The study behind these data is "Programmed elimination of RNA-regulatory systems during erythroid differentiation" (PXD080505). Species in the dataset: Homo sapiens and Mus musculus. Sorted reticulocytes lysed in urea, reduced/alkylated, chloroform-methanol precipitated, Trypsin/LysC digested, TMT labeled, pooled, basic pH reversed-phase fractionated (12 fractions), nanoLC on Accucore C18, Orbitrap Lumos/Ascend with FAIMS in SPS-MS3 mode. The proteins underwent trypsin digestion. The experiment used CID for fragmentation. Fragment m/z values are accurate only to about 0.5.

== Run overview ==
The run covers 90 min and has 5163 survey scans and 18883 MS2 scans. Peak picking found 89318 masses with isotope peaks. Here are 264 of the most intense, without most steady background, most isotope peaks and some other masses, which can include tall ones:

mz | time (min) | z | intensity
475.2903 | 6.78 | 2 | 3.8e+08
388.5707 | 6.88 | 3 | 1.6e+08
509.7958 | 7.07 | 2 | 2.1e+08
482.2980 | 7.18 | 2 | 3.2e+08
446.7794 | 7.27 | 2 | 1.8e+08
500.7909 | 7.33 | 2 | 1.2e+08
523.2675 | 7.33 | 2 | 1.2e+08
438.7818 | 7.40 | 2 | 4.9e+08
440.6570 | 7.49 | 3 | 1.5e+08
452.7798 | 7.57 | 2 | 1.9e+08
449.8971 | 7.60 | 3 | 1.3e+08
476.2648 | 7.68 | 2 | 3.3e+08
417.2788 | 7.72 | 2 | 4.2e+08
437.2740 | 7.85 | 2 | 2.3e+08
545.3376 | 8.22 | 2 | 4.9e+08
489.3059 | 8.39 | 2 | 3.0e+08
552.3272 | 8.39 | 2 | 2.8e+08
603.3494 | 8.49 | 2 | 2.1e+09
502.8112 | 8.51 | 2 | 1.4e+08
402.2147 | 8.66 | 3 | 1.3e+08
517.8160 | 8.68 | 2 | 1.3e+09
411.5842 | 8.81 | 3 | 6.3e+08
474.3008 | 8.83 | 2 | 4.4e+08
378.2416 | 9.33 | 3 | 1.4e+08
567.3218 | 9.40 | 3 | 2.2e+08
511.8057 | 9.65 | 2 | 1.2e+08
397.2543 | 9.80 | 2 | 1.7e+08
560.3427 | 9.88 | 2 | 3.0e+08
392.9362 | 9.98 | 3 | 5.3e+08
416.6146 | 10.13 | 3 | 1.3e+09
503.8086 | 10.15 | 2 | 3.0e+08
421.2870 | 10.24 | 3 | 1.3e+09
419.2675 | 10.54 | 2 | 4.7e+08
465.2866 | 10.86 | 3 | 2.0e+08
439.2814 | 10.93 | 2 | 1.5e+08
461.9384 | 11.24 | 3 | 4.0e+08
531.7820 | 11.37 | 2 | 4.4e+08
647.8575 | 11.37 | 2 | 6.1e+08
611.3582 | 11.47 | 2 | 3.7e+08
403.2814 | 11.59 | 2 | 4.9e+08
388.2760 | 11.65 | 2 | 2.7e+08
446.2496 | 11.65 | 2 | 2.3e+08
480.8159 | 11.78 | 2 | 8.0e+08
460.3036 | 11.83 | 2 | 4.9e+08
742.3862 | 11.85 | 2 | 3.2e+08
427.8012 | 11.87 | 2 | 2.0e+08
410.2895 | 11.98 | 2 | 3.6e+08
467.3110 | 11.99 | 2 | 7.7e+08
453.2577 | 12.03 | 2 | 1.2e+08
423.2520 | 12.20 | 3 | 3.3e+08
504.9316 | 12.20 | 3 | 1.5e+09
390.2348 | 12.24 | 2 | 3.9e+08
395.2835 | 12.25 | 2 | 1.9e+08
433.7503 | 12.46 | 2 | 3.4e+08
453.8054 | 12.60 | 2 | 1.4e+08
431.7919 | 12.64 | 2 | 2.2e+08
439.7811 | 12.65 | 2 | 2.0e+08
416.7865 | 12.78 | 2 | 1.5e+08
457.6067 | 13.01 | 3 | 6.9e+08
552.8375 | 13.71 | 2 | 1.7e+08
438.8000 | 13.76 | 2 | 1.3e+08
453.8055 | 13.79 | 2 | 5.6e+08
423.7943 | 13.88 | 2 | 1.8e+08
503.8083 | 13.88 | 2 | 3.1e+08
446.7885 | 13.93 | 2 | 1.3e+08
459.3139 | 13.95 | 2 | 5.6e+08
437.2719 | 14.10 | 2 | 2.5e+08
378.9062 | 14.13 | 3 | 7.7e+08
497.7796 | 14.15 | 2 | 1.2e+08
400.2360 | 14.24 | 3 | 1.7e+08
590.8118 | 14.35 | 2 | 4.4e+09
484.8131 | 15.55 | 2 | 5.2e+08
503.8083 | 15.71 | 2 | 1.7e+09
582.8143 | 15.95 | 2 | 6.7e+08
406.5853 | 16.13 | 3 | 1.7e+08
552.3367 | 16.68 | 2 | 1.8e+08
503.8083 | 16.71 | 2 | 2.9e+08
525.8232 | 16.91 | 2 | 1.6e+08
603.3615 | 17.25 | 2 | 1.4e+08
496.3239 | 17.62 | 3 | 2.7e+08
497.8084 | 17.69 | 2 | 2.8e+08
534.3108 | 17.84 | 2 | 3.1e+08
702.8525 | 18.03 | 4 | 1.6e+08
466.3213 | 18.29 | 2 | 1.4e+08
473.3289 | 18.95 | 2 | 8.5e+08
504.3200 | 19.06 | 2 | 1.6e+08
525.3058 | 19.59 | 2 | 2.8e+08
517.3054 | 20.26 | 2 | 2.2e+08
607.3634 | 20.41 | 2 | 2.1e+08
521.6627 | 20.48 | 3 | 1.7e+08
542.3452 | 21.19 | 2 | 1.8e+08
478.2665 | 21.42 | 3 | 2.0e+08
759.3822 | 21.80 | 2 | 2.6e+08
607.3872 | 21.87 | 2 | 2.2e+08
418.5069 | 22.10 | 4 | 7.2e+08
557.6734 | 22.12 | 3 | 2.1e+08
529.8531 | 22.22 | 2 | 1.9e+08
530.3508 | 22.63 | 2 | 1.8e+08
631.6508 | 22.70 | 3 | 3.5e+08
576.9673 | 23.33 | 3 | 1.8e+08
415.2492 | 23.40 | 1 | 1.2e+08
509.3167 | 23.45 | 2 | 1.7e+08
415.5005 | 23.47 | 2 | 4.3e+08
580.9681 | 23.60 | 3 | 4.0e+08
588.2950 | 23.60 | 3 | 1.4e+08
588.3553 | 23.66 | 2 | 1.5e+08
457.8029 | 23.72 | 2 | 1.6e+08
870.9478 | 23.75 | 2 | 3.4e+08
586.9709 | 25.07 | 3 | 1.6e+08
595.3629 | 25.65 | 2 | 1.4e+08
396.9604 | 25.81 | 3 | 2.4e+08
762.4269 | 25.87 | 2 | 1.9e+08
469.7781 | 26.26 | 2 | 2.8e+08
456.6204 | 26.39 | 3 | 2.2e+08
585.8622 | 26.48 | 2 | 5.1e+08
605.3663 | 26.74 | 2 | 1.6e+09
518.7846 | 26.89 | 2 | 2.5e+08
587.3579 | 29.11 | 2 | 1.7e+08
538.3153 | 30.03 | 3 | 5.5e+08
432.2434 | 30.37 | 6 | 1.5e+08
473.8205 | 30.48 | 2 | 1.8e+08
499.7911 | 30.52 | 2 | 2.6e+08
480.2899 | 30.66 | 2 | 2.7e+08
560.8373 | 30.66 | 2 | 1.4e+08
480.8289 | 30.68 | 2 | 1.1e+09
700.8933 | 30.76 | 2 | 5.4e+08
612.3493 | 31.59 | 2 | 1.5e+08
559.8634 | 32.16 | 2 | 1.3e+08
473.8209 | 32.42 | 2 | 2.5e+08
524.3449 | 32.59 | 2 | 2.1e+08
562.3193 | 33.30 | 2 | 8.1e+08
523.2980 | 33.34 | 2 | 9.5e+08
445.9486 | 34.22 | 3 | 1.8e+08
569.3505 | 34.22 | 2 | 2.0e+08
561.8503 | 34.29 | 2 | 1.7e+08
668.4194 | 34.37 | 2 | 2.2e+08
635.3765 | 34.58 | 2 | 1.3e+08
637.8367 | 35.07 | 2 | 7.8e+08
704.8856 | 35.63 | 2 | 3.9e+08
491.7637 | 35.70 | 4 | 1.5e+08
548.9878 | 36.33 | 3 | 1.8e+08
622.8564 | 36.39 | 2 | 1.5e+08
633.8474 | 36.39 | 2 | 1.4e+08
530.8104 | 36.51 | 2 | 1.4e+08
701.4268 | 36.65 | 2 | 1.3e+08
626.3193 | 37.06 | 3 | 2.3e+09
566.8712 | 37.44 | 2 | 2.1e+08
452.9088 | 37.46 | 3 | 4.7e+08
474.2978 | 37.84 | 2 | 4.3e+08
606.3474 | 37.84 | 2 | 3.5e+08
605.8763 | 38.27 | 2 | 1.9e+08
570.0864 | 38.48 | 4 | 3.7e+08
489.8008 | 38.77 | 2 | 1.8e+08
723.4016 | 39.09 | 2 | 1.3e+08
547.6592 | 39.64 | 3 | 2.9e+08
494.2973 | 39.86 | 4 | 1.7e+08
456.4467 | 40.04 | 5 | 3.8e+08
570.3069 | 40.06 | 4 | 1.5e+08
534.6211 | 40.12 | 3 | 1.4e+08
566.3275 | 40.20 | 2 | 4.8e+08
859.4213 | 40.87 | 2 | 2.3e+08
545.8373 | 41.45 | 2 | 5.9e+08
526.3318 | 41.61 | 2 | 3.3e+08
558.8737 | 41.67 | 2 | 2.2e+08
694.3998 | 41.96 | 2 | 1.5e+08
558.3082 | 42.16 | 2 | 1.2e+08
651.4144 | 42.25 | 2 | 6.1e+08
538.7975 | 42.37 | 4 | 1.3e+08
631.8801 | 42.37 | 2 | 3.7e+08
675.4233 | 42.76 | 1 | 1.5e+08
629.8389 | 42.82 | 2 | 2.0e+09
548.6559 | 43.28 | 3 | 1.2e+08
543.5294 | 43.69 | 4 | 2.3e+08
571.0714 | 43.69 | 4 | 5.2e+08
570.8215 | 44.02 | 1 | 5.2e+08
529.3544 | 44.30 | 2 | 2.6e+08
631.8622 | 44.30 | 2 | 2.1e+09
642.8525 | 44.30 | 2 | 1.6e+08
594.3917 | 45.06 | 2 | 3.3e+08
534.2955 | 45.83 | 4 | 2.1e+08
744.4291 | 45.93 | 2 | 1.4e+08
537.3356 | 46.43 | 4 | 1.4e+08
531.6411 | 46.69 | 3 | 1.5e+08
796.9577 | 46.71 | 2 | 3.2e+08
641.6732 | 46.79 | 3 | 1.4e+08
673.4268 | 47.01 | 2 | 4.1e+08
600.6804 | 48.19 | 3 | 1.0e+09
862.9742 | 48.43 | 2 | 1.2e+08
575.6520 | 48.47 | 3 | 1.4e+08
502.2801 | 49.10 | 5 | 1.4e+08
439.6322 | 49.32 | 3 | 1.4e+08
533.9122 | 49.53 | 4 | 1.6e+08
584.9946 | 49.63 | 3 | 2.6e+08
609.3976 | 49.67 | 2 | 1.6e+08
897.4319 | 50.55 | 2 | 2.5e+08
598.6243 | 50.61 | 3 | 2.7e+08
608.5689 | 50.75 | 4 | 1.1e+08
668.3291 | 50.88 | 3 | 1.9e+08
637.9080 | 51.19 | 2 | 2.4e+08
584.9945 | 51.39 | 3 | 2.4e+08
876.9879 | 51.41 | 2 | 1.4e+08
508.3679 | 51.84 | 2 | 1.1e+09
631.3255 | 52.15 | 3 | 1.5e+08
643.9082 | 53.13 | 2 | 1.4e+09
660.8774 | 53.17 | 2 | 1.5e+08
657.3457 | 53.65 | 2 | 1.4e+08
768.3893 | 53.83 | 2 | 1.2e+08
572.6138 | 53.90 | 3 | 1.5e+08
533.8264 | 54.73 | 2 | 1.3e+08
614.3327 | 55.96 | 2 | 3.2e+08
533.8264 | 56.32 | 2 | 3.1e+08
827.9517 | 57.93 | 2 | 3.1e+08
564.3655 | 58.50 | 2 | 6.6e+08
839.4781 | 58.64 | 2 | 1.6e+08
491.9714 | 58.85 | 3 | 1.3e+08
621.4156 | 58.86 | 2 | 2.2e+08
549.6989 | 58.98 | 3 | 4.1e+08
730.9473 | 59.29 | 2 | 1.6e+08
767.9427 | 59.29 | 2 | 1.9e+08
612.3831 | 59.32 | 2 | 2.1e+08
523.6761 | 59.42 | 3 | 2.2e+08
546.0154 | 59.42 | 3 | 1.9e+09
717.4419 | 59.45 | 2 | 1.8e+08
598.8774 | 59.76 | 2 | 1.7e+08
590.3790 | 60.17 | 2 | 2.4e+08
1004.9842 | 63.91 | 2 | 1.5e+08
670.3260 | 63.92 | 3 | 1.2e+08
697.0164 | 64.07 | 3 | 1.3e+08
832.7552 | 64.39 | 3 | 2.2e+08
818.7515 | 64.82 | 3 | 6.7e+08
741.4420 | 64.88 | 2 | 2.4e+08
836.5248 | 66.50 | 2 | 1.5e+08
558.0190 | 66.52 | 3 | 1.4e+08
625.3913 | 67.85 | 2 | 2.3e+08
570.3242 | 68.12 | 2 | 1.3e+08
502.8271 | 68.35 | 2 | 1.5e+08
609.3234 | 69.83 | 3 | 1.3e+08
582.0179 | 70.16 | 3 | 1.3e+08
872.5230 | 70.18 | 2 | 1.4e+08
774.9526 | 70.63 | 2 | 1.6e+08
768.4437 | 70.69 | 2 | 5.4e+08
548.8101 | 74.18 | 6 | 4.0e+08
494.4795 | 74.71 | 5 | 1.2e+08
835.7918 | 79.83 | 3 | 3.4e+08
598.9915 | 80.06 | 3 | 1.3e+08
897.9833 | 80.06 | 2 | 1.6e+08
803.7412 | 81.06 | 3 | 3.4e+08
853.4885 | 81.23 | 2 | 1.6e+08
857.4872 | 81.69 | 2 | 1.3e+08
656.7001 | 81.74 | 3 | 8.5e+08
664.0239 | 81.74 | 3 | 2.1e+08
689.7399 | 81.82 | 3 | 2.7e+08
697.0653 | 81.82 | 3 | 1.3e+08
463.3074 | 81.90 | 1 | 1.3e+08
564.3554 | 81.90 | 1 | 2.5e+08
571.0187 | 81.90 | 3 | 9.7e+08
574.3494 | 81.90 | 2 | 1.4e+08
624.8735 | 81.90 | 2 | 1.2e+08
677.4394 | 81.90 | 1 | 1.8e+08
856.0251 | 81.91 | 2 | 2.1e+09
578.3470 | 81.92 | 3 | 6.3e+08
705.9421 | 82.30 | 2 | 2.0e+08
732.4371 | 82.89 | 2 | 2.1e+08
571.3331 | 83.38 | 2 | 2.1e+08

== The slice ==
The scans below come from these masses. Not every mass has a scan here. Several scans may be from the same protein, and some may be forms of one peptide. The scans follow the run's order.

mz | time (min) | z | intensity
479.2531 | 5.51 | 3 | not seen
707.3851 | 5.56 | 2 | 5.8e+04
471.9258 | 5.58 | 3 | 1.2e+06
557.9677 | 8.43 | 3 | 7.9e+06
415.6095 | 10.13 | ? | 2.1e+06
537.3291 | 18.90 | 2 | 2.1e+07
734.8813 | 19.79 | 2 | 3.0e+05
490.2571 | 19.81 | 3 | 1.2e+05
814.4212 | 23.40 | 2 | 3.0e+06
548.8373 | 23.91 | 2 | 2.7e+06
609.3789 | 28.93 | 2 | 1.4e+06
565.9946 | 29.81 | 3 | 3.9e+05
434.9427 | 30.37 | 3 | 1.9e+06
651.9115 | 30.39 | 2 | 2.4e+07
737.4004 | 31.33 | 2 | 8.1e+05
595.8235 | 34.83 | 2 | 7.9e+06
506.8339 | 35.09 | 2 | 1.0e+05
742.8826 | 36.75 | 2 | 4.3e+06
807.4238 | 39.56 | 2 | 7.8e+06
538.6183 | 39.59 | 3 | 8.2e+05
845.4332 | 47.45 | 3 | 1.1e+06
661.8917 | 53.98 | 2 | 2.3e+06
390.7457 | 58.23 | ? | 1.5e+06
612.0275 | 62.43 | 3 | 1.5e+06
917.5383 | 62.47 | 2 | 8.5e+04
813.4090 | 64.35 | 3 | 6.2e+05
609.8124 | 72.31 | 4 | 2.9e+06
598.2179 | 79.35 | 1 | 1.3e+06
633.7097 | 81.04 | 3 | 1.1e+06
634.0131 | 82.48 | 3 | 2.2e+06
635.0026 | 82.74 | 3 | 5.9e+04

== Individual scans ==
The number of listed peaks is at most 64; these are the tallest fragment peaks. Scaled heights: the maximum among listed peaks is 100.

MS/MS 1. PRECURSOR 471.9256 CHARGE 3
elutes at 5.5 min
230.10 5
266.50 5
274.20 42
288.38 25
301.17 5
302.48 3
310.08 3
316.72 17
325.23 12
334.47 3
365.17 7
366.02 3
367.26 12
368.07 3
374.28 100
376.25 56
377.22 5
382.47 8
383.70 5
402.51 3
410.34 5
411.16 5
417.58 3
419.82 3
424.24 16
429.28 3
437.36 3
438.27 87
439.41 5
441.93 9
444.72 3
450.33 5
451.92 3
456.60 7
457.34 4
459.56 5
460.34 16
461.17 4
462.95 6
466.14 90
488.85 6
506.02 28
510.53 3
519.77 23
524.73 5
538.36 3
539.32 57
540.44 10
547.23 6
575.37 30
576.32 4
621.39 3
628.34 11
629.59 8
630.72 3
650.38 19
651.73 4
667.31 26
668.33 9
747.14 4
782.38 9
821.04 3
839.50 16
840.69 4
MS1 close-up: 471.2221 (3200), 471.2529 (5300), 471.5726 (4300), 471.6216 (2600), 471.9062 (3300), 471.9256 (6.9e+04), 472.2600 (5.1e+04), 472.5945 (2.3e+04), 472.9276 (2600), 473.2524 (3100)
Fragment assignments: 376.25 (y1 +K[+229.1629]), 539.32 (y2 +Y), 667.31 (y3 +Q), 782.38 (y4 +D), 839.50 (y5 +G), 488.85 (y6^2 +H), 367.26 (b1 +[+229.1629]-H), 575.37 (b3 +AH), 288.38 (b3^2), 316.72 (b4^2 +G), 374.28 (b5^2 +D), 519.77 (b7^2 +QY), 650.38 (y3-17), 410.34 (a2), 438.27 (b2 or b6^2), 466.14 (precursor-18^3), 368.07 (b1 13C), 377.22 (y1 13C), 540.44 (y2 13C), 576.32 (b3 13C), 668.33 (y3 13C), 840.69 (y5 13C)
Call: [+229.1629]-HAHGDQYK[+229.1629]
P(correct): 99%
Protein: Isocitrate dehydrogenase [NADP], mitochondrial (Idh2, P54071)

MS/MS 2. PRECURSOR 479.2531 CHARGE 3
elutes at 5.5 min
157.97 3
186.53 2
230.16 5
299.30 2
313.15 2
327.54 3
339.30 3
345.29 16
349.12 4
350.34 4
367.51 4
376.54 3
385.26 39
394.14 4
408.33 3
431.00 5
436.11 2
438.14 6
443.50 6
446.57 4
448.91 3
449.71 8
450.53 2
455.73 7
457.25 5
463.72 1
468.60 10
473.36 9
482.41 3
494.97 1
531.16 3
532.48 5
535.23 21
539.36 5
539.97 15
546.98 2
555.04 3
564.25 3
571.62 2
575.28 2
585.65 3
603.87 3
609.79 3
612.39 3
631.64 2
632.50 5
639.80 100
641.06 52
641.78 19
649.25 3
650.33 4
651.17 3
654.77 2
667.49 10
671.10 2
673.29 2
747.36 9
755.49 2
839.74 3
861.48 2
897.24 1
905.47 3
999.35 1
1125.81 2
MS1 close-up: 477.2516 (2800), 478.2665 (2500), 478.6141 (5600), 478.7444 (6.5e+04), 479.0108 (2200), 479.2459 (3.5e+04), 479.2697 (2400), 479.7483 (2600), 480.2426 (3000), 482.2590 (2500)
Against scan 1, the neutral mass is about 21.98 Da heavier. Shared peaks include scan 1's b3, y2 and y3. Shifted by that mass, divided by the ion's charge: scan 1's b5^2 to 385.26, y5 to 861.48.
Fragment assignments: 539.36 (y2 +YK[+229.1629]), 667.49 (y3 +Q), 861.48 (y5 +GD[+21.9819]), 535.23 (y7^2 +AH), 575.28 (b3 +[+229.1629]-HAH), 632.50 (b4 +G), 385.26 (b5^2 +D[+21.9819]), 449.71 (b6^2 +Q), 339.30 (a1), 473.36 (precursor-18^3)
Call: [+229.1629]-HAHGDQYK[+229.1629] plus a sodium ion in place of a proton (+21.982 Da), site not determined
P(correct): 90%
Protein: Isocitrate dehydrogenase [NADP], mitochondrial (Idh2, P54071)

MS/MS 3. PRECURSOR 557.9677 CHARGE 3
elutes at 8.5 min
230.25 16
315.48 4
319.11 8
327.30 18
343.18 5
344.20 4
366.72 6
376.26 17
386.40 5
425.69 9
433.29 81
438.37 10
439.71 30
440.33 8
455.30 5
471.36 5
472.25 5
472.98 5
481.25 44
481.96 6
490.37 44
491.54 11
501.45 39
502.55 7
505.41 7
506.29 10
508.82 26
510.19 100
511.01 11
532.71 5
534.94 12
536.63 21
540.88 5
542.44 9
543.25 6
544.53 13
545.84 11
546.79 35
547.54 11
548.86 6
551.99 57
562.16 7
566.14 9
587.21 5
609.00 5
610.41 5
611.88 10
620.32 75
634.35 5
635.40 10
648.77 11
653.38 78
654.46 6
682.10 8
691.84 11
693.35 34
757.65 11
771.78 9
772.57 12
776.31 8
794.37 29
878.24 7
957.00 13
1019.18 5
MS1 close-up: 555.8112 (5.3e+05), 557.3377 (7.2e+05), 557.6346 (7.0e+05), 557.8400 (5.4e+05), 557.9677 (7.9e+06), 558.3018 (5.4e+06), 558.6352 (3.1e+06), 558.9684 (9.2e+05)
Fragment assignments: 376.26 (y1 +K[+229.1629]), 433.29 (y2 +G), 693.35 (y4 +ME), 794.37 (y5 +T), 510.19 (y7^2 +PQ), 438.37 (b2 +[+229.1629]-AH), 653.38 (b4 +QS), 327.30 (b4^2), 439.71 (b6^2 +PQ), 490.37 (b7^2 +T), 620.32 (b9^2 +ME), 648.77 (b10^2 +G), 501.45 (y7-18^2), 635.40 (b4-18), 366.72 (b5-18^2), 481.25 (b7-18^2), 546.79 (b8-18^2), 551.99 (precursor-18^3), 654.46 (b4 13C)
Call: [+229.1629]-AHQSPQTMEGK[+229.1629]
P(correct): 99%
Protein: Serine/threonine-protein phosphatase 6 regulatory subunit 1 (Ppp6r1, Q7TSI3)

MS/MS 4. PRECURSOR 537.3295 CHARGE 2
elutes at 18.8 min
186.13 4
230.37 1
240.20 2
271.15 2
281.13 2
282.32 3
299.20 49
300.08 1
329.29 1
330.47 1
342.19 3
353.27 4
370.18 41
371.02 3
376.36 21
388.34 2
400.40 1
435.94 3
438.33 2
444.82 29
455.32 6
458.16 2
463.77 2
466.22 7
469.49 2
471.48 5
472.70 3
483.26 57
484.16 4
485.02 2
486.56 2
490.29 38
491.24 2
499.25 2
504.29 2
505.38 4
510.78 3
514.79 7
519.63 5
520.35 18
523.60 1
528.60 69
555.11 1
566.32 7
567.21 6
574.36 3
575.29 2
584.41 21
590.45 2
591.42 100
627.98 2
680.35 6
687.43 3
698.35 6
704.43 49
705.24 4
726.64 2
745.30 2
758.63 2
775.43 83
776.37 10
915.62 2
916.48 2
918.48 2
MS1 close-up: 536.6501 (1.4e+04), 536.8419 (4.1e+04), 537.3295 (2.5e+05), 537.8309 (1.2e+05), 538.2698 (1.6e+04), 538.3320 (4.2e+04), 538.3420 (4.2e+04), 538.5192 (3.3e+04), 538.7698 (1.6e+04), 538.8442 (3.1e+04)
Fragment assignments: 376.36 (y1 +K[+229.1629]), 490.29 (y2 +N), 591.42 (y3 +T), 704.43 (y4 +I), 775.43 (y5 +A), 388.34 (y5^2), 444.82 (y6^2 +I), 186.13 (b2 +NA), 299.20 (b3 +I), 370.18 (b4 +A), 483.26 (b5 +I), 584.41 (b6 +T), 698.35 (b7 +N), 574.36 (y3-17), 687.43 (y4-17), 466.22 (b5-17), 566.32 (b6-18), 680.35 (b7-18), 271.15 (a3), 342.19 (a4), 455.32 (a5), 528.60 (precursor-18^2), 371.02 (b4 13C), 484.16 (b5 13C), 491.24 (y2 13C), 705.24 (y4 13C), 776.37 (y5 13C)
Call: NAIAITNK[+229.1629]
P(correct): 99%
Protein: Stromal membrane-associated protein 1 (Smap1, Q91VZ6)

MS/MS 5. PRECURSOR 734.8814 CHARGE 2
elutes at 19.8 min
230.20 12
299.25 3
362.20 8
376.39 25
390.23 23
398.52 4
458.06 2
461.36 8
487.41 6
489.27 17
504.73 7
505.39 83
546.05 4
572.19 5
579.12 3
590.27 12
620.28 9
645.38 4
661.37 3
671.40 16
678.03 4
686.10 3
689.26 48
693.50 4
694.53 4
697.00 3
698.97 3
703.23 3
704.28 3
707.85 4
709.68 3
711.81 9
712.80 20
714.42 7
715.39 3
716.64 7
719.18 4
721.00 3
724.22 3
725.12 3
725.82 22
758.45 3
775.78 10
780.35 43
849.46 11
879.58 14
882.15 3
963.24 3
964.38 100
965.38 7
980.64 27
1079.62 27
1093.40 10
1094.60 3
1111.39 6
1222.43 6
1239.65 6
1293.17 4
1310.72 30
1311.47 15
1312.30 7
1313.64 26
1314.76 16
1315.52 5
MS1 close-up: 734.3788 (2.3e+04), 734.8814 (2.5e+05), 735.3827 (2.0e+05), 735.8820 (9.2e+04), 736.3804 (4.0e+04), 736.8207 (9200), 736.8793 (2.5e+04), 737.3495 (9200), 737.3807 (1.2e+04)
Fragment assignments: 376.39 (y1 +K[+229.1629]), 505.39 (y2 +E), 620.28 (y3 +D), 780.35 (y4 +C[+57.0215]), 879.58 (y5 +V), 980.64 (y6 +T), 1079.62 (y7 +V), 390.23 (b1 +[+229.1629]-C[+57.0215]), 489.27 (b2 +V), 590.27 (b3 +T), 689.26 (b4 +V), 849.46 (b5 +C[+57.0215]), 964.38 (b6 +D), 1093.40 (b7 +E), 487.41 (y2-18), 572.19 (b3-18), 671.40 (b4-18), 362.20 (a1), 461.36 (a2), 661.37 (a4), 725.82 (precursor-18^2), 965.38 (b6 13C), 1094.60 (b7 13C)
Call: [+229.1629]-C[+57.0215]VTVC[+57.0215]DEK[+229.1629]
P(correct): 99%
Protein: Intermembrane lipid transfer protein VPS13C (Vps13c, Q8BX70)

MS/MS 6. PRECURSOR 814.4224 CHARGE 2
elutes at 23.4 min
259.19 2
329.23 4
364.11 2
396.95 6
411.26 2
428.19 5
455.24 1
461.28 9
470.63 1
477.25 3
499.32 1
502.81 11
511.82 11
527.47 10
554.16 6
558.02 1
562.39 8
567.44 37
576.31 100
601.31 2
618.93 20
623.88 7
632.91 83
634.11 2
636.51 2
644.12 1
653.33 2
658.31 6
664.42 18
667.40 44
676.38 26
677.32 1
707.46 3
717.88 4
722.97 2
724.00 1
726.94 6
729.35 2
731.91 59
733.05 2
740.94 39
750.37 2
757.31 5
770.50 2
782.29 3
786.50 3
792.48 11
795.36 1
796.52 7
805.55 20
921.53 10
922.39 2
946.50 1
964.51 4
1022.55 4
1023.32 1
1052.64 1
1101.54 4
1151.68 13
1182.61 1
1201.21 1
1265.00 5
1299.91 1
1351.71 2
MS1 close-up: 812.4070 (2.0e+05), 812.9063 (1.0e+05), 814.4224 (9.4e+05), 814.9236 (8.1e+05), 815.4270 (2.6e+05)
Fragment assignments: 364.11 (y3 +SEE), 477.25 (y4 +I), 964.51 (y8), 1101.54 (y9 +H), 329.23 (b1 +[+229.1629]-V), 428.19 (b2 +V), 527.47 (b3 +V), 664.42 (b4 +H), 792.48 (b5 +Q), 921.53 (b6 +E), 461.28 (b6^2), 1022.55 (b7 +T), 511.82 (b7^2), 1151.68 (b8 +E), 576.31 (b8^2), 632.91 (b9^2 +I), 1351.71 (b10 +S), 676.38 (b10^2), 740.94 (b11^2 +E), 502.81 (b7-18^2), 567.44 (b8-18^2), 667.40 (b10-18^2), 731.91 (b11-18^2), 805.55 (precursor-18^2), 922.39 (b6 13C)
Call: [+229.1629]-VVVHQETEISEE
P(correct): 99%
Protein: Protein 4.1 (Epb41, P48193)

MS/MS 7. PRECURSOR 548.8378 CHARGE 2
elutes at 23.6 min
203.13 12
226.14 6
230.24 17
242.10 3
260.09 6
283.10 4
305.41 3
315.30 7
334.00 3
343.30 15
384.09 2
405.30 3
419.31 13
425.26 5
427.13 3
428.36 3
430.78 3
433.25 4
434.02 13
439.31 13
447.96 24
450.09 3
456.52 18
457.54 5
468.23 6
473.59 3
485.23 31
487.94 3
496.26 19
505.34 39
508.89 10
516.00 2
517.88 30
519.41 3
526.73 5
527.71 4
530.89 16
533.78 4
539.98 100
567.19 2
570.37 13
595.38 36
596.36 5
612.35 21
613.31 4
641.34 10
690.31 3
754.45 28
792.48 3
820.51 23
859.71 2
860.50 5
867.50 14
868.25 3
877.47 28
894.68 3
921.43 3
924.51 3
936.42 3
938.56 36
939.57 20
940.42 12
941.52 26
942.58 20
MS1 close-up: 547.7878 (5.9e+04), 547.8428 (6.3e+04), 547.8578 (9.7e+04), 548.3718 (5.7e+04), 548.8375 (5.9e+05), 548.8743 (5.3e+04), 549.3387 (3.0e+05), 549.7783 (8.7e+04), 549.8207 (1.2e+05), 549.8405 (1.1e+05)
Fragment assignments: 203.13 (y2 +PS), 260.09 (y3 +G), 485.23 (y5 +PQ), 641.34 (y6 +R), 754.45 (y7 +L), 343.30 (b1 +[+229.1629]-L), 612.35 (b3 +LR), 419.31 (b5^2 +PQ), 894.68 (b6 +G), 447.96 (b6^2), 242.10 (y3-18), 468.23 (y5-17), 595.38 (b3-17), 820.51 (b5-17), 877.47 (b6-17), 315.30 (a1), 539.98 (precursor-18^2), 596.36 (b3-17 13C), 613.31 (b3 13C)
Call: [+229.1629]-LLRPQGPS
P(correct): 99%
Protein: Intermembrane lipid transfer protein VPS13C (Vps13c, Q8BX70)

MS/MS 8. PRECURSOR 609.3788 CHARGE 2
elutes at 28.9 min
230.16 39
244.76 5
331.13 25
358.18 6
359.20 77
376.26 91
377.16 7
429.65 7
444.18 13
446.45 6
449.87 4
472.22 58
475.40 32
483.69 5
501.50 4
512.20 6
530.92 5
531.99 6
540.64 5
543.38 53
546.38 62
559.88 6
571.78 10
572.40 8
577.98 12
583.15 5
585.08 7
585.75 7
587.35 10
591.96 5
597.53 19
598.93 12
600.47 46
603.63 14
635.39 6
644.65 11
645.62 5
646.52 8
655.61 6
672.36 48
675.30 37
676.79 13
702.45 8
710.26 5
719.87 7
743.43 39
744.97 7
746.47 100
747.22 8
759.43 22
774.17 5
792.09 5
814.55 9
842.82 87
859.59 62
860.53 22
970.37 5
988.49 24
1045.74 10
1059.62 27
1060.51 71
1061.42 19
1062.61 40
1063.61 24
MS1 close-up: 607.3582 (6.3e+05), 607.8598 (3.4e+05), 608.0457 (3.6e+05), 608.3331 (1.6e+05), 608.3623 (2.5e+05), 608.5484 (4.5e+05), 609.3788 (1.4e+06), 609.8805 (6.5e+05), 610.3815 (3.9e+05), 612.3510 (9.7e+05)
Fragment assignments: 376.26 (y1 +K[+229.1629]), 475.40 (y2 +V), 546.38 (y3 +A), 675.30 (y4 +E), 746.47 (y5 +A), 859.59 (y6 +I), 359.20 (b1 +[+229.1629]-E), 472.22 (b2 +I), 543.38 (b3 +A), 672.36 (b4 +E), 743.43 (b5 +A), 358.18 (y1-18), 331.13 (a1), 444.18 (a2), 600.47 (precursor-18^2), 377.16 (y1 13C), 860.53 (y6 13C)
Call: [+229.1629]-EIAEAVK[+229.1629]
P(correct): 50%
Runners-up: [+229.1629]-ELAEAVK[+229.1629], 50%
The sequence fits with Ile and with Leu.
Protein: Methionine synthase (Mtr, A6H5Y3) (or a close relative)

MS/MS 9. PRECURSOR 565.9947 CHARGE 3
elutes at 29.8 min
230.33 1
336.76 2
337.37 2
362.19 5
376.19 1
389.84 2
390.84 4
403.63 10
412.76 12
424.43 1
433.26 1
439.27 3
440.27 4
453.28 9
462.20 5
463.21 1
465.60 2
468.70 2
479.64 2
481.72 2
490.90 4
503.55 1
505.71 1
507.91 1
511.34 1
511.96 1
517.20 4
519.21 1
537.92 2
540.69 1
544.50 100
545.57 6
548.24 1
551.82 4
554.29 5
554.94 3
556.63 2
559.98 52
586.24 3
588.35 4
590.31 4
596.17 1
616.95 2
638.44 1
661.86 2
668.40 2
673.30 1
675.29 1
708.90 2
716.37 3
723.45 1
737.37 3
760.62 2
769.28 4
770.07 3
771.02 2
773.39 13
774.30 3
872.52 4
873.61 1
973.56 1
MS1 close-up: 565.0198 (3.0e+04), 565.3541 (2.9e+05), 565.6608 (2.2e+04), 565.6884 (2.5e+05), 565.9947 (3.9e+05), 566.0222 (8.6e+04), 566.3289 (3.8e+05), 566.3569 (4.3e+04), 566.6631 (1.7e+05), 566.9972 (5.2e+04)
Fragment assignments: 517.20 (y5), 588.35 (y6 +A), 716.37 (y8 +GA), 773.39 (y9 +G), 872.52 (y10 +V), 586.24 (b4), 362.19 (b5^2 +H), 412.76 (b6^2 +T), 462.20 (b7^2 +V), 490.90 (b8^2 +G), 554.94 (b10^2 +GA), 590.31 (b11^2 +A), 668.40 (b13^2 +GV), 403.63 (b6-18^2), 453.28 (b7-18^2), 481.72 (b8-18^2), 559.98 (precursor-18^3), 774.30 (y9 13C), 873.61 (y10 13C)
Call: [+229.1629]-SLVGHTVGGAAGVVSR
P(correct): 99%
Protein: Intermembrane lipid transfer protein VPS13C (Vps13c, Q8BX70)

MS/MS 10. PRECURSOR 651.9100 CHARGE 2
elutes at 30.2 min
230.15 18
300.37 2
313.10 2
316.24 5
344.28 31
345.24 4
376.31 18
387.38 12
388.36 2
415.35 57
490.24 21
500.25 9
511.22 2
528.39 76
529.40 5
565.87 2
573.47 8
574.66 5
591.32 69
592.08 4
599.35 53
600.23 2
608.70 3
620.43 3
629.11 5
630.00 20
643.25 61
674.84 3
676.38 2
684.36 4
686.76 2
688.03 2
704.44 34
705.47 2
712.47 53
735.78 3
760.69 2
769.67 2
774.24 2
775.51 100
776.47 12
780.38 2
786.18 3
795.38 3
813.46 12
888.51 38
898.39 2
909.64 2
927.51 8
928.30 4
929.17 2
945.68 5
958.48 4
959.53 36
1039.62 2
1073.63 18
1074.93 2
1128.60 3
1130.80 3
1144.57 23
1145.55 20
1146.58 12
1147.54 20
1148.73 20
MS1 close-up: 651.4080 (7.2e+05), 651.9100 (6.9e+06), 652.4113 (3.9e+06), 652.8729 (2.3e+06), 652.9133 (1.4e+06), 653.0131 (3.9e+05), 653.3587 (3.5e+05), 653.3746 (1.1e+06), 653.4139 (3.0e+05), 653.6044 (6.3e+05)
Compared with scan 4, this peptide measures about 229.16 Da heavier. Shared peaks include scan 4's y1, y2, y3, y4 and y5. Shifted by that mass: scan 4's b2 to 415.35, b3 to 528.39, b4 to 599.35, b5 to 712.47, b6 to 813.46.
Fragment assignments: 376.31 (y1 +K[+229.1629]), 490.24 (y2 +N), 591.32 (y3 +T), 704.44 (y4 +I), 775.51 (y5 +A), 888.51 (y6 +I), 959.53 (y7 +A), 344.28 (b1 +[+229.1629]-N), 415.35 (b2 +A), 528.39 (b3 +I), 599.35 (b4 +A), 712.47 (b5 +I), 813.46 (b6 +T), 927.51 (b7 +N), 316.24 (a1), 387.38 (a2), 500.25 (a3), 684.36 (a5), 643.25 (precursor-18^2), 529.40 (b3 13C), 600.23 (b4 13C), 705.47 (y4 13C), 776.47 (y5 13C)
Call: [+229.1629]-NAIAITNK[+229.1629]
P(correct): 99%
Protein: Stromal membrane-associated protein 1 (Smap1, Q91VZ6)

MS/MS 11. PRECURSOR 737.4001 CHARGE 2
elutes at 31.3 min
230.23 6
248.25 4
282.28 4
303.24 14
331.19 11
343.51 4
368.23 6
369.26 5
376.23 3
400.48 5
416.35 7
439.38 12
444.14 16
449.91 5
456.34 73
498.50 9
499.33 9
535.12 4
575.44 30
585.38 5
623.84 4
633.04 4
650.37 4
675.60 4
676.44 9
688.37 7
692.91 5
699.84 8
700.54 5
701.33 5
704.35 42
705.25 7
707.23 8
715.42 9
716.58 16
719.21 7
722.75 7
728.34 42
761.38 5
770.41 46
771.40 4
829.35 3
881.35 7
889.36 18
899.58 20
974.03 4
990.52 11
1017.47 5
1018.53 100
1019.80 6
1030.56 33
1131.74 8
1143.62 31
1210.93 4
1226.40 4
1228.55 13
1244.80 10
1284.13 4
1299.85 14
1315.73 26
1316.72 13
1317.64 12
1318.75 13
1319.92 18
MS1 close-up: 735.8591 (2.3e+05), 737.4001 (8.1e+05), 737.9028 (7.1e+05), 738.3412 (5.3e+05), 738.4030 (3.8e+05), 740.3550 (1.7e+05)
Fragment assignments: 456.34 (y4), 585.38 (y5 +E), 770.41 (y7 +GQ), 899.58 (y8 +E), 1030.56 (y9 +M), 1143.62 (y10 +L), 331.19 (b1 +[+229.1629]-T), 444.14 (b2 +L), 575.44 (b3 +M), 704.35 (b4 +E), 761.38 (b5 +G), 889.36 (b6 +Q), 1018.53 (b7 +E), 1228.55 (b9 +PI), 1299.85 (b10 +A), 439.38 (y4-17), 881.35 (y8-18), 303.24 (a1), 416.35 (a2), 676.44 (a4), 990.52 (a7), 728.34 (precursor-18^2), 705.25 (b4 13C), 771.40 (y7 13C)
Call: [+229.1629]-TLMEGQEPIAR
P(correct): 99%
Protein: Ubiquitin carboxyl-terminal hydrolase 15 (Usp15, Q8R5H1)

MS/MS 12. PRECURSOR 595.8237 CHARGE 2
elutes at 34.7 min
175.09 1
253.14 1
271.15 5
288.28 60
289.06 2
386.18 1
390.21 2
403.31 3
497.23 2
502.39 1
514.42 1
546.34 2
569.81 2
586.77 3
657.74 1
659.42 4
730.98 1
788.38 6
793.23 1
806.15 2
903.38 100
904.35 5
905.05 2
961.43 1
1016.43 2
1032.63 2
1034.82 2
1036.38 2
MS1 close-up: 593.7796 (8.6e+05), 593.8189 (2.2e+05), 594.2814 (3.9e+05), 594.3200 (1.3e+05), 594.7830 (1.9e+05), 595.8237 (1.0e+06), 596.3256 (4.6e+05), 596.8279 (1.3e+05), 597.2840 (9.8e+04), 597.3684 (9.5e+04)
Fragment assignments: 175.09 (y1 +R), 288.28 (y2 +L), 403.31 (y3 +D), 546.34 (b3 +[+229.1629]-GMQ), 659.42 (b4 +L), 788.38 (b5 +E), 903.38 (b6 +D), 1016.43 (b7 +L), 271.15 (y2-17), 586.77 (precursor-18^2)
Call: [+229.1629]-GMQLEDLR
P(correct): 99%
Protein: NF-kappa-B essential modulator (Ikbkg, O88522)

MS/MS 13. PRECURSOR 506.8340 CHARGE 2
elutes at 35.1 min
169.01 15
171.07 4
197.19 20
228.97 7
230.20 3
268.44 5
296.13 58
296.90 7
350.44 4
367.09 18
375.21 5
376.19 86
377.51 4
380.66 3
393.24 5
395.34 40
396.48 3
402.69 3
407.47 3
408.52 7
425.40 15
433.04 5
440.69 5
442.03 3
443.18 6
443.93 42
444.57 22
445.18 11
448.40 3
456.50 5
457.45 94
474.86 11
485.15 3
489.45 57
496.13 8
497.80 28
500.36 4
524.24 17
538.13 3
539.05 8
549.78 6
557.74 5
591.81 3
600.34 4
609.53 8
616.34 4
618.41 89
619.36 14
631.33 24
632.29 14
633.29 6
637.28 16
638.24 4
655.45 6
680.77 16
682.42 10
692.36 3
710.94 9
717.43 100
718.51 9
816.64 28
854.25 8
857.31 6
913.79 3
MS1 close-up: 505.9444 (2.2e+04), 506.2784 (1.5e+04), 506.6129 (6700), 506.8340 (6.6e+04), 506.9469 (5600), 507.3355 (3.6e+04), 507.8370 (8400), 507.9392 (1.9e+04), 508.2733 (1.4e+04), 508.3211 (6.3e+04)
Fragment assignments: 376.19 (y1 +K[+229.1629]), 489.45 (y2 +I), 618.41 (y3 +E), 717.43 (y4 +V), 816.64 (y5 +V), 457.45 (y6^2 +P), 197.19 (b2 +VP), 296.13 (b3 +V), 395.34 (b4 +V), 524.24 (b5 +E), 637.28 (b6 +I), 600.34 (y3-18), 169.01 (a2), 497.80 (precursor-18^2), 396.48 (b4 13C), 638.24 (b6 13C), 718.51 (y4 13C)
Call: VPVVEIK[+229.1629]
P(correct): 99%
Protein: Intermembrane lipid transfer protein VPS13C (Vps13c, Q8BX70)

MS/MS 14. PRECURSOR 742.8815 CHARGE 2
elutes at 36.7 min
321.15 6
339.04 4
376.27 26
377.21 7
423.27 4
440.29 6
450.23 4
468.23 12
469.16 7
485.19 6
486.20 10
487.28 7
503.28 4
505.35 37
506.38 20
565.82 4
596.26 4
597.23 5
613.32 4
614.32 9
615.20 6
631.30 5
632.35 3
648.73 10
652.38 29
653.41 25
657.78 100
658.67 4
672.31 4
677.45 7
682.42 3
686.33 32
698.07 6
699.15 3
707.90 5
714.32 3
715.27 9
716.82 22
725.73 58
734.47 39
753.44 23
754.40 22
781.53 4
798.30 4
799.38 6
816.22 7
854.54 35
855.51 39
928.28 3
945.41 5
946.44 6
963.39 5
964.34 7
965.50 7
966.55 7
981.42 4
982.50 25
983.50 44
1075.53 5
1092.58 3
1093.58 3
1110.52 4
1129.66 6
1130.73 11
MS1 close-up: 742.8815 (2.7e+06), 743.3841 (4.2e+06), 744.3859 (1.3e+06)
Fragment assignments: 376.27 (y1 +K[+229.1629]), 505.35 (y2 +E), 652.38 (y3 +F), 753.44 (y4 +T), 854.54 (y5 +T), 982.50 (y6 +Q), 1129.66 (y7 +F), 657.78 (y9^2 +PS), 686.33 (y10^2 +G), 503.28 (b5), 631.30 (b6 +Q), 965.50 (y6-17), 339.04 (b4-17), 485.19 (b5-18), 486.20 (b5-17), 613.32 (b6-18), 614.32 (b6-17), 714.32 (b7-18), 715.27 (b7-17), 963.39 (b9-17), 377.21 (y1 13C)
Call: NGPSFQTTFEK[+229.1629]
P(correct): 99%
Protein: Intermembrane lipid transfer protein VPS13C (Vps13c, Q8BX70)

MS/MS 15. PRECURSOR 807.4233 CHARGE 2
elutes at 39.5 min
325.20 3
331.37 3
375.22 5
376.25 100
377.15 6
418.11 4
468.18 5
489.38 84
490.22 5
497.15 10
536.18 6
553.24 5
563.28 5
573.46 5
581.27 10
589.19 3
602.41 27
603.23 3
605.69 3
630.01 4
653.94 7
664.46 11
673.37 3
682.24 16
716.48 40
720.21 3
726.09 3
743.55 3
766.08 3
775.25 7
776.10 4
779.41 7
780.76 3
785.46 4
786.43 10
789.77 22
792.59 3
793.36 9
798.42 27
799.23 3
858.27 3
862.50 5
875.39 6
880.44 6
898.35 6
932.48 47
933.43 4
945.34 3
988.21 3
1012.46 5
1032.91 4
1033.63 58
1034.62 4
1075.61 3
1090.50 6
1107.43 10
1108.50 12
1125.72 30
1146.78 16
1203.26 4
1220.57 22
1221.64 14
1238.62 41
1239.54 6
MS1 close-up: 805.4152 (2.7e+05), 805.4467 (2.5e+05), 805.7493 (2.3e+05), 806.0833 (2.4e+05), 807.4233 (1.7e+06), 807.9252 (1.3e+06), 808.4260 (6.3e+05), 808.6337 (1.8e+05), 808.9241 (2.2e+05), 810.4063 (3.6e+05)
Fragment assignments: 376.25 (y1 +K[+229.1629]), 489.38 (y2 +I), 602.41 (y3 +L), 716.48 (y4 +N), 932.48 (y6 +ES), 1033.63 (y7 +T), 1146.78 (y8 +L), 653.94 (y9^2 +C[+57.0215]), 468.18 (b4), 581.27 (b5 +L), 682.24 (b6 +T), 898.35 (b8 +ES), 1012.46 (b9 +N), 1238.62 (b11 +LI), 785.46 (y5-18), 786.43 (y5-17), 563.28 (b5-18), 793.36 (b7-18), 880.44 (b8-18), 1107.43 (b10-18), 1108.50 (b10-17), 1220.57 (b11-18), 553.24 (a5), 798.42 (precursor-18^2), 377.15 (y1 13C), 490.22 (y2 13C), 603.23 (y3 13C), 933.43 (y6 13C), 1034.62 (y7 13C), 1221.64 (b11-18 13C), 1239.54 (b11 13C)
Call: YSGC[+57.0215]LTESNLIK[+229.1629]
P(correct): 99%
Protein: Protein-glutamine gamma-glutamyltransferase 2 (Tgm2, P21981)

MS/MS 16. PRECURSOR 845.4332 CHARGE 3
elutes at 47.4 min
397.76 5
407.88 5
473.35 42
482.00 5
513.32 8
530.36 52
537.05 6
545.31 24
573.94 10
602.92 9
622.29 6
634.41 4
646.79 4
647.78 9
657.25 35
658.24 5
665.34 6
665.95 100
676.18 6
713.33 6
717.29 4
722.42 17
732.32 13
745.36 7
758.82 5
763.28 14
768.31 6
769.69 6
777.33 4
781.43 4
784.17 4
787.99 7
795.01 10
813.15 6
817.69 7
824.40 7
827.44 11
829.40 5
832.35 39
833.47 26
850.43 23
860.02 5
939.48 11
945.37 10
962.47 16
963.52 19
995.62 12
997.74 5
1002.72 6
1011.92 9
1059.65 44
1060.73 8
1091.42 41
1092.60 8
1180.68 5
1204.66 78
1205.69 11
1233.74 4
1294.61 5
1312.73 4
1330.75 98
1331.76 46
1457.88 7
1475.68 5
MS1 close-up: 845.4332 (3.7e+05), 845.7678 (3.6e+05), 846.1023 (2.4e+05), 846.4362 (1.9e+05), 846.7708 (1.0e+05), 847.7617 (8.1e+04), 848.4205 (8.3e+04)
Fragment assignments: 513.32 (y4), 397.76 (y7^2 +HGS), 962.47 (y9 +PA), 1059.65 (y10 +P), 530.36 (y10^2), 573.94 (y11^2 +S), 1233.74 (y12 +S), 1330.75 (y13 +P), 665.95 (y13^2), 722.42 (y14^2 +I), 995.62 (y19^2), 545.31 (b3 +[+229.1629]-EAD), 763.28 (b5 +MS), 850.43 (b6 +S), 963.52 (b7 +I), 1091.42 (b8 +Q), 1204.66 (b9 +I), 602.92 (b9^2), 1475.68 (b12 +PSS), 939.48 (b16^2), 1011.92 (b18^2 +GS), 1180.68 (b21^2 +PQL), 1312.73 (y13-18), 745.36 (b5-18), 832.35 (b6-18), 833.47 (b6-18 13C), 1060.73 (y10 13C), 1092.60 (b8 13C), 1205.69 (b9 13C), 1331.76 (y13 13C)
Call: [+229.1629]-EADMSSIQIPSSPPAHGSPQLR
P(correct): 99%
Protein: Serine/threonine-protein phosphatase 6 regulatory subunit 1 (Ppp6r1, Q7TSI3)

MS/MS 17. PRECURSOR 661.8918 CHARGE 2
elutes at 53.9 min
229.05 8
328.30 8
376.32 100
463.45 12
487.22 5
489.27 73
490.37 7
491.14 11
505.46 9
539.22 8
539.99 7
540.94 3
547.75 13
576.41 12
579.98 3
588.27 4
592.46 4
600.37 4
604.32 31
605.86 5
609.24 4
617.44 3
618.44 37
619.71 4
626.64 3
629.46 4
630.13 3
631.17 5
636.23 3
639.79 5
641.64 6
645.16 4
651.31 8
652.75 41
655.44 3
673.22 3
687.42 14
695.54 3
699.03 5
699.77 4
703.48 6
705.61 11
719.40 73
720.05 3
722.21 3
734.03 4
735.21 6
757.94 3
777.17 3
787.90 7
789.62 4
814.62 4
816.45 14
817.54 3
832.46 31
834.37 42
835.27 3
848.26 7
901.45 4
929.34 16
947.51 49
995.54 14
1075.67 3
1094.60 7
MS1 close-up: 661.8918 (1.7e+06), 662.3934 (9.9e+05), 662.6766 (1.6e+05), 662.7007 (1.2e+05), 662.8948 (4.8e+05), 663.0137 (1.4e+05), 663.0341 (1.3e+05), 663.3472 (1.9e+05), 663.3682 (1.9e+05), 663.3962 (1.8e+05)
Fragment assignments: 376.32 (y1 +K[+229.1629]), 489.27 (y2 +L), 618.44 (y3 +E), 719.40 (y4 +T), 832.46 (y5 +L), 995.54 (y6 +Y), 1094.60 (y7 +V), 547.75 (y7^2), 229.05 (b2 +VE), 328.30 (b3 +V), 491.14 (b4 +Y), 604.32 (b5 +L), 834.37 (b7 +TE), 947.51 (b8 +L), 600.37 (y3-18), 687.42 (b6-18), 816.45 (b7-18), 929.34 (b8-18), 652.75 (precursor-18^2), 490.37 (y2 13C), 817.54 (b7-18 13C), 835.27 (b7 13C)
Call: VEVYLTELK[+229.1629]
P(correct): 99%
Protein: Ubiquitin carboxyl-terminal hydrolase 15 (Usp15, Q8R5H1)

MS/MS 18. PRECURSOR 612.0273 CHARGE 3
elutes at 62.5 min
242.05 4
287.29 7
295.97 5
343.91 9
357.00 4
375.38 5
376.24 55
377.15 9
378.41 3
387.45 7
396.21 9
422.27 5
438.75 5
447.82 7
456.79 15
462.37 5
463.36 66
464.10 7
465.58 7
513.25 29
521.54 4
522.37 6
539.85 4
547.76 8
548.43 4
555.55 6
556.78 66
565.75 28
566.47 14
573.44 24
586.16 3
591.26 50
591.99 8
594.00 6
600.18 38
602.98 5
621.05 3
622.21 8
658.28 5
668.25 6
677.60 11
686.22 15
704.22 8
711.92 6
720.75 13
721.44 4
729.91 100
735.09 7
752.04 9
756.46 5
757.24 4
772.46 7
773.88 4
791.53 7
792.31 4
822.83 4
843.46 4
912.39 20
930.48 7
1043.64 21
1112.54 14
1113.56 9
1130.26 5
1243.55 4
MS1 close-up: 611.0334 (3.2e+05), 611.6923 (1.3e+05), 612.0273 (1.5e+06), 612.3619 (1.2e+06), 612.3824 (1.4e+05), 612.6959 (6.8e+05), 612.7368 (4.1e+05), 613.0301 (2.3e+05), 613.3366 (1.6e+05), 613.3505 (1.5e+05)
Fragment assignments: 376.24 (y1 +K[+229.1629]), 463.36 (y2 +S), 591.26 (y3 +Q), 791.53 (y5 +SL), 396.21 (y5^2), 539.85 (y8^2 +SSL), 756.46 (b5), 843.46 (b6 +S), 422.27 (b6^2), 930.48 (b7 +S), 1043.64 (b8 +L), 522.37 (b8^2), 565.75 (b9^2 +S), 729.91 (b12^2 +LQS), 573.44 (y3-18), 912.39 (b7-18), 456.79 (b7-18^2), 513.25 (b8-18^2), 1112.54 (b9-18), 556.78 (b9-18^2), 677.60 (b11-18^2), 377.15 (y1 13C), 1113.56 (b9-18 13C)
Call: [+229.1629]-IQGLDSSLSLQSK[+229.1629]
P(correct): 99%
Protein: Intermembrane lipid transfer protein VPS13C (Vps13c, Q8BX70)

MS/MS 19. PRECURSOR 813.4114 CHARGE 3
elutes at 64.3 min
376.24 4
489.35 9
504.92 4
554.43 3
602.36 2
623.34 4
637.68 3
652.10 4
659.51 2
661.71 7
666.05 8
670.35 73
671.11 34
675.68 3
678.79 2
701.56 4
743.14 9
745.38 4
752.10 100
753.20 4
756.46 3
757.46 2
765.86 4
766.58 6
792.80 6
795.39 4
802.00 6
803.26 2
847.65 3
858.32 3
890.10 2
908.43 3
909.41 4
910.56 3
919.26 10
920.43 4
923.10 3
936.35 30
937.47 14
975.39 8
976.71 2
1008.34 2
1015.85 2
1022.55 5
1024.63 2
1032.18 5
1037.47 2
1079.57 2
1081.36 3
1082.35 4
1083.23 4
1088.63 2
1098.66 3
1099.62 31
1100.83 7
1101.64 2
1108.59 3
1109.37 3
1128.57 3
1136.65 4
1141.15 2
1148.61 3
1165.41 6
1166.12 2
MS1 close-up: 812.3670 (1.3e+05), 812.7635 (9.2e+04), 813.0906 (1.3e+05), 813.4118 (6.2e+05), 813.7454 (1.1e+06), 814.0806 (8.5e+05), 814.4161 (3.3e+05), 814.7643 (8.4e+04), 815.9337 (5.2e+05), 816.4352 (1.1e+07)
Fragment assignments: 376.24 (y1 +K[+229.1629]), 489.35 (y2 +L), 602.36 (y3 +L), 659.51 (y4 +G), 1088.63 (y8), 670.35 (y11^2 +PGP), 752.10 (y12^2 +Y), 936.35 (b8), 1099.62 (b9 +Y), 975.39 (b18^2), 743.14 (y12-18^2), 919.26 (b8-17 or b17^2), 937.47 (b8 13C)
Call: YQMGDQNVYPGPIDNSGLLK[+229.1629]
P(correct): 99%
Protein: Ubiquitin carboxyl-terminal hydrolase 15 (Usp15, Q8R5H1)

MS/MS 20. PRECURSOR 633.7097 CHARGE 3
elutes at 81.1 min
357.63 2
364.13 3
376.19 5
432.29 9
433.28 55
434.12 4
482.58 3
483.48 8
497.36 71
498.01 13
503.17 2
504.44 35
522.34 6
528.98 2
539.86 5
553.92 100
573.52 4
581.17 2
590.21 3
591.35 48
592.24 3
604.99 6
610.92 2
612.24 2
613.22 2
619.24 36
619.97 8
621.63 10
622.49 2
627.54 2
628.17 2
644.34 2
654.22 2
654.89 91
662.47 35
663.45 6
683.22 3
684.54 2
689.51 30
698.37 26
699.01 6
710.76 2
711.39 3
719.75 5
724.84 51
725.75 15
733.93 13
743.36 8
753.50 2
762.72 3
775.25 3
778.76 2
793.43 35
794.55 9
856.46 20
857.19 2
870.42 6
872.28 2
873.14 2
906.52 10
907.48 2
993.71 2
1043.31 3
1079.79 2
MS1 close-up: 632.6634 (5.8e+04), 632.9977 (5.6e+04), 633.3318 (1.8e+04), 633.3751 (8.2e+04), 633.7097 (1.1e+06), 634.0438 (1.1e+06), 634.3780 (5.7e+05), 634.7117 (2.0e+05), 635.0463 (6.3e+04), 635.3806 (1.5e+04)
Fragment assignments: 376.19 (y1 +K[+229.1629]), 433.28 (y2 +G), 504.44 (y3 +A), 591.35 (y4 +S), 662.47 (y5 +A), 793.43 (y6 +M), 906.52 (y7 +L), 522.34 (y8^2 +H), 743.36 (b5), 856.46 (b6 +L), 993.71 (b7 +H), 497.36 (b7^2), 553.92 (b8^2 +L), 619.24 (b9^2 +M), 654.89 (b10^2 +A), 698.37 (b11^2 +S), 733.93 (b12^2 +A), 689.51 (b11-18^2), 434.12 (y2 13C), 592.24 (y4 13C), 663.45 (y5 13C), 794.55 (y6 13C), 907.48 (y7 13C)
Call: [+229.1629]-LGELTLHLMASAGK[+229.1629]
P(correct): 99%
Protein: Intermembrane lipid transfer protein VPS13C (Vps13c, Q8BX70)

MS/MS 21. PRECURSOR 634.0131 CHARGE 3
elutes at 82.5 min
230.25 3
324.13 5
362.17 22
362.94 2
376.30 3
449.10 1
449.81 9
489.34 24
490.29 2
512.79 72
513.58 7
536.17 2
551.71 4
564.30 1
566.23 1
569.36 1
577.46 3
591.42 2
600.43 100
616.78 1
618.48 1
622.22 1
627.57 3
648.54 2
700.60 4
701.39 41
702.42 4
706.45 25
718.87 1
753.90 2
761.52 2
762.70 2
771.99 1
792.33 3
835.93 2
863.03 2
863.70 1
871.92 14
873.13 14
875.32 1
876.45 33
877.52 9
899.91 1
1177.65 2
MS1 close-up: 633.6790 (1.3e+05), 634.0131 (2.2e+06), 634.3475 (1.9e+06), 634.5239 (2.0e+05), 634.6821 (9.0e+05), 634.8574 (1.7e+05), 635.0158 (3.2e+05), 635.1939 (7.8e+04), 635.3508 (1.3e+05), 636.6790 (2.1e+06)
Fragment assignments: 376.30 (y1 +K[+229.1629]), 489.34 (y2 +L), 701.39 (y4 +PD), 512.79 (y6^2 +WD[+21.9819]), 792.33 (y11^2), 577.46 (b3 +[+229.1629]-SFL), 648.54 (b4 +A), 876.45 (b6 +LD), 600.43 (b8^2 +WD[+21.9819]), 706.45 (b10^2 +PD), 490.29 (y2 13C), 702.42 (y4 13C), 877.52 (b6 13C)
Call: [+229.1629]-SFLALDWDPDLK[+229.1629] with a sodium ion in place of a proton (+21.982 Da) (unlocalised)
P(correct): 90%
Protein: Ubiquitin carboxyl-terminal hydrolase 15 (Usp15, Q8R5H1)

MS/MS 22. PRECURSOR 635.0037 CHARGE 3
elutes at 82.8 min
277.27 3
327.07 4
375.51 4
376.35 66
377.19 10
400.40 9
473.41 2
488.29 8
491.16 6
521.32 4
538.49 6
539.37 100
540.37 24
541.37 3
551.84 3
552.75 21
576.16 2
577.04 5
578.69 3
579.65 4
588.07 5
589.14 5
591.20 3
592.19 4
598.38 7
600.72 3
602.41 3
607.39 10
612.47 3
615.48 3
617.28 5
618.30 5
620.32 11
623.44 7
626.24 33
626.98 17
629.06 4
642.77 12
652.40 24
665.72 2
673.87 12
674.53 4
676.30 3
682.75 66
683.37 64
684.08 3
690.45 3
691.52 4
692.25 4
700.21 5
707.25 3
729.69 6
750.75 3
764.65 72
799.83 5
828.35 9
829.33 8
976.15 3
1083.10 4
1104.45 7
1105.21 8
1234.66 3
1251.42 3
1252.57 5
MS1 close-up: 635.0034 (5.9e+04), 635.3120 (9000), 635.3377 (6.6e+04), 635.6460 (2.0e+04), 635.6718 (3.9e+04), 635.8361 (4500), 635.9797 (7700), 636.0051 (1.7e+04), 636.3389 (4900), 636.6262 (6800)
Fragment assignments: 376.35 (y1 +K[+229.1629]), 539.37 (y2 +Y), 652.40 (y3 +L), 400.40 (y4^2 +F), 588.07 (y7^2 +VFE), 598.38 (b6), 828.35 (b8 +MV), 488.29 (b9^2 +F), 1104.45 (b10 +E), 552.75 (b10^2), 626.24 (b11^2 +F), 682.75 (b12^2 +L), 764.65 (b13^2 +Y), 521.32 (y2-18), 673.87 (b12-18^2), 377.19 (y1 13C), 540.37 (y2 13C)
Call: QNVNAAMVFEFLYK[+229.1629]
P(correct): 99%
Protein: AP-2 complex subunit mu (Ap2m1, P84091)

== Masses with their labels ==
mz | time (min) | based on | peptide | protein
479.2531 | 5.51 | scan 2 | [+229.1629]-HAHGDQYK[+229.1629] with a sodium ion in place of a proton (+21.982 Da) (unlocalised) | Idh2
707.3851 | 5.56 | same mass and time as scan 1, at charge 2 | [+229.1629]-HAHGDQYK[+229.1629] | Idh2
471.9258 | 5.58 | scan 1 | [+229.1629]-HAHGDQYK[+229.1629] | Idh2
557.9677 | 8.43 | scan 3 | [+229.1629]-AHQSPQTMEGK[+229.1629] | Ppp6r1
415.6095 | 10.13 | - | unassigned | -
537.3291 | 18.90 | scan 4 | NAIAITNK[+229.1629] | Smap1
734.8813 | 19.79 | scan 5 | [+229.1629]-C[+57.0215]VTVC[+57.0215]DEK[+229.1629] | Vps13c
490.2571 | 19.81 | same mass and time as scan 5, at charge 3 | [+229.1629]-C[+57.0215]VTVC[+57.0215]DEK[+229.1629] | Vps13c
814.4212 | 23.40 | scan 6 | [+229.1629]-VVVHQETEISEE | Epb41
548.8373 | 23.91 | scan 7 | [+229.1629]-LLRPQGPS | Vps13c
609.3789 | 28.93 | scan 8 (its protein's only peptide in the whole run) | [+229.1629]-EIAEAVK[+229.1629] (I or L uncertain) | Mtr (or a close relative) (rests on one peptide)
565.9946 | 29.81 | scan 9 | [+229.1629]-SLVGHTVGGAAGVVSR | Vps13c
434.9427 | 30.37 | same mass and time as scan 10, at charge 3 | [+229.1629]-NAIAITNK[+229.1629] | Smap1
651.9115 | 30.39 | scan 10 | [+229.1629]-NAIAITNK[+229.1629] | Smap1
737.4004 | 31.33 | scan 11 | [+229.1629]-TLMEGQEPIAR | Usp15
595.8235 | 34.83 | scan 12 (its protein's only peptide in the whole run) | [+229.1629]-GMQLEDLR | Ikbkg (rests on one peptide)
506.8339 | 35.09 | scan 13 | VPVVEIK[+229.1629] | Vps13c
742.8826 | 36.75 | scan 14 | NGPSFQTTFEK[+229.1629] | Vps13c
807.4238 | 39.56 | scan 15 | YSGC[+57.0215]LTESNLIK[+229.1629] | Tgm2
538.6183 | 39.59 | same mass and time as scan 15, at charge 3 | YSGC[+57.0215]LTESNLIK[+229.1629] | Tgm2
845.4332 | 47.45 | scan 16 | [+229.1629]-EADMSSIQIPSSPPAHGSPQLR | Ppp6r1
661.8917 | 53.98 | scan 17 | VEVYLTELK[+229.1629] | Usp15
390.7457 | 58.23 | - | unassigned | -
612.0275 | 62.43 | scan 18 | [+229.1629]-IQGLDSSLSLQSK[+229.1629] | Vps13c
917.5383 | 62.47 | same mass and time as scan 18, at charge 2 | [+229.1629]-IQGLDSSLSLQSK[+229.1629] | Vps13c
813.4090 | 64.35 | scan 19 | YQMGDQNVYPGPIDNSGLLK[+229.1629] | Usp15
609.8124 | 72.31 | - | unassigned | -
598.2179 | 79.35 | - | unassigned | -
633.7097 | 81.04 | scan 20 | [+229.1629]-LGELTLHLMASAGK[+229.1629] | Vps13c
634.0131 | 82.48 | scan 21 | [+229.1629]-SFLALDWDPDLK[+229.1629] and a sodium ion in place of a proton (+21.982 Da), position not fixed by the fragments | Usp15
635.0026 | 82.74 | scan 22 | QNVNAAMVFEFLYK[+229.1629] | Ap2m1

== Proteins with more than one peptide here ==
- Scans 3 and 16: 2 peptides of Serine/threonine-protein phosphatase 6 regulatory subunit 1 (Ppp6r1, Q7TSI3). These scans cover residues 728-749 and 814-824 of its 856 residues.
- Scans 5, 7, 9, 13, 14, 18 and 20: 7 peptides of Intermembrane lipid transfer protein VPS13C (Vps13c, Q8BX70). These scans cover residues 1000-1010, 1092-1099, 1107-1119, 1337-1343, 1964-1977, 3460-3475 and 3741-3748 of its 3748 residues.
- Scans 11, 17, 19 and 21: 4 peptides of Ubiquitin carboxyl-terminal hydrolase 15 (Usp15, Q8R5H1). These scans cover residues 53-72, 105-115, 129-137 and 747-758 of its 981 residues.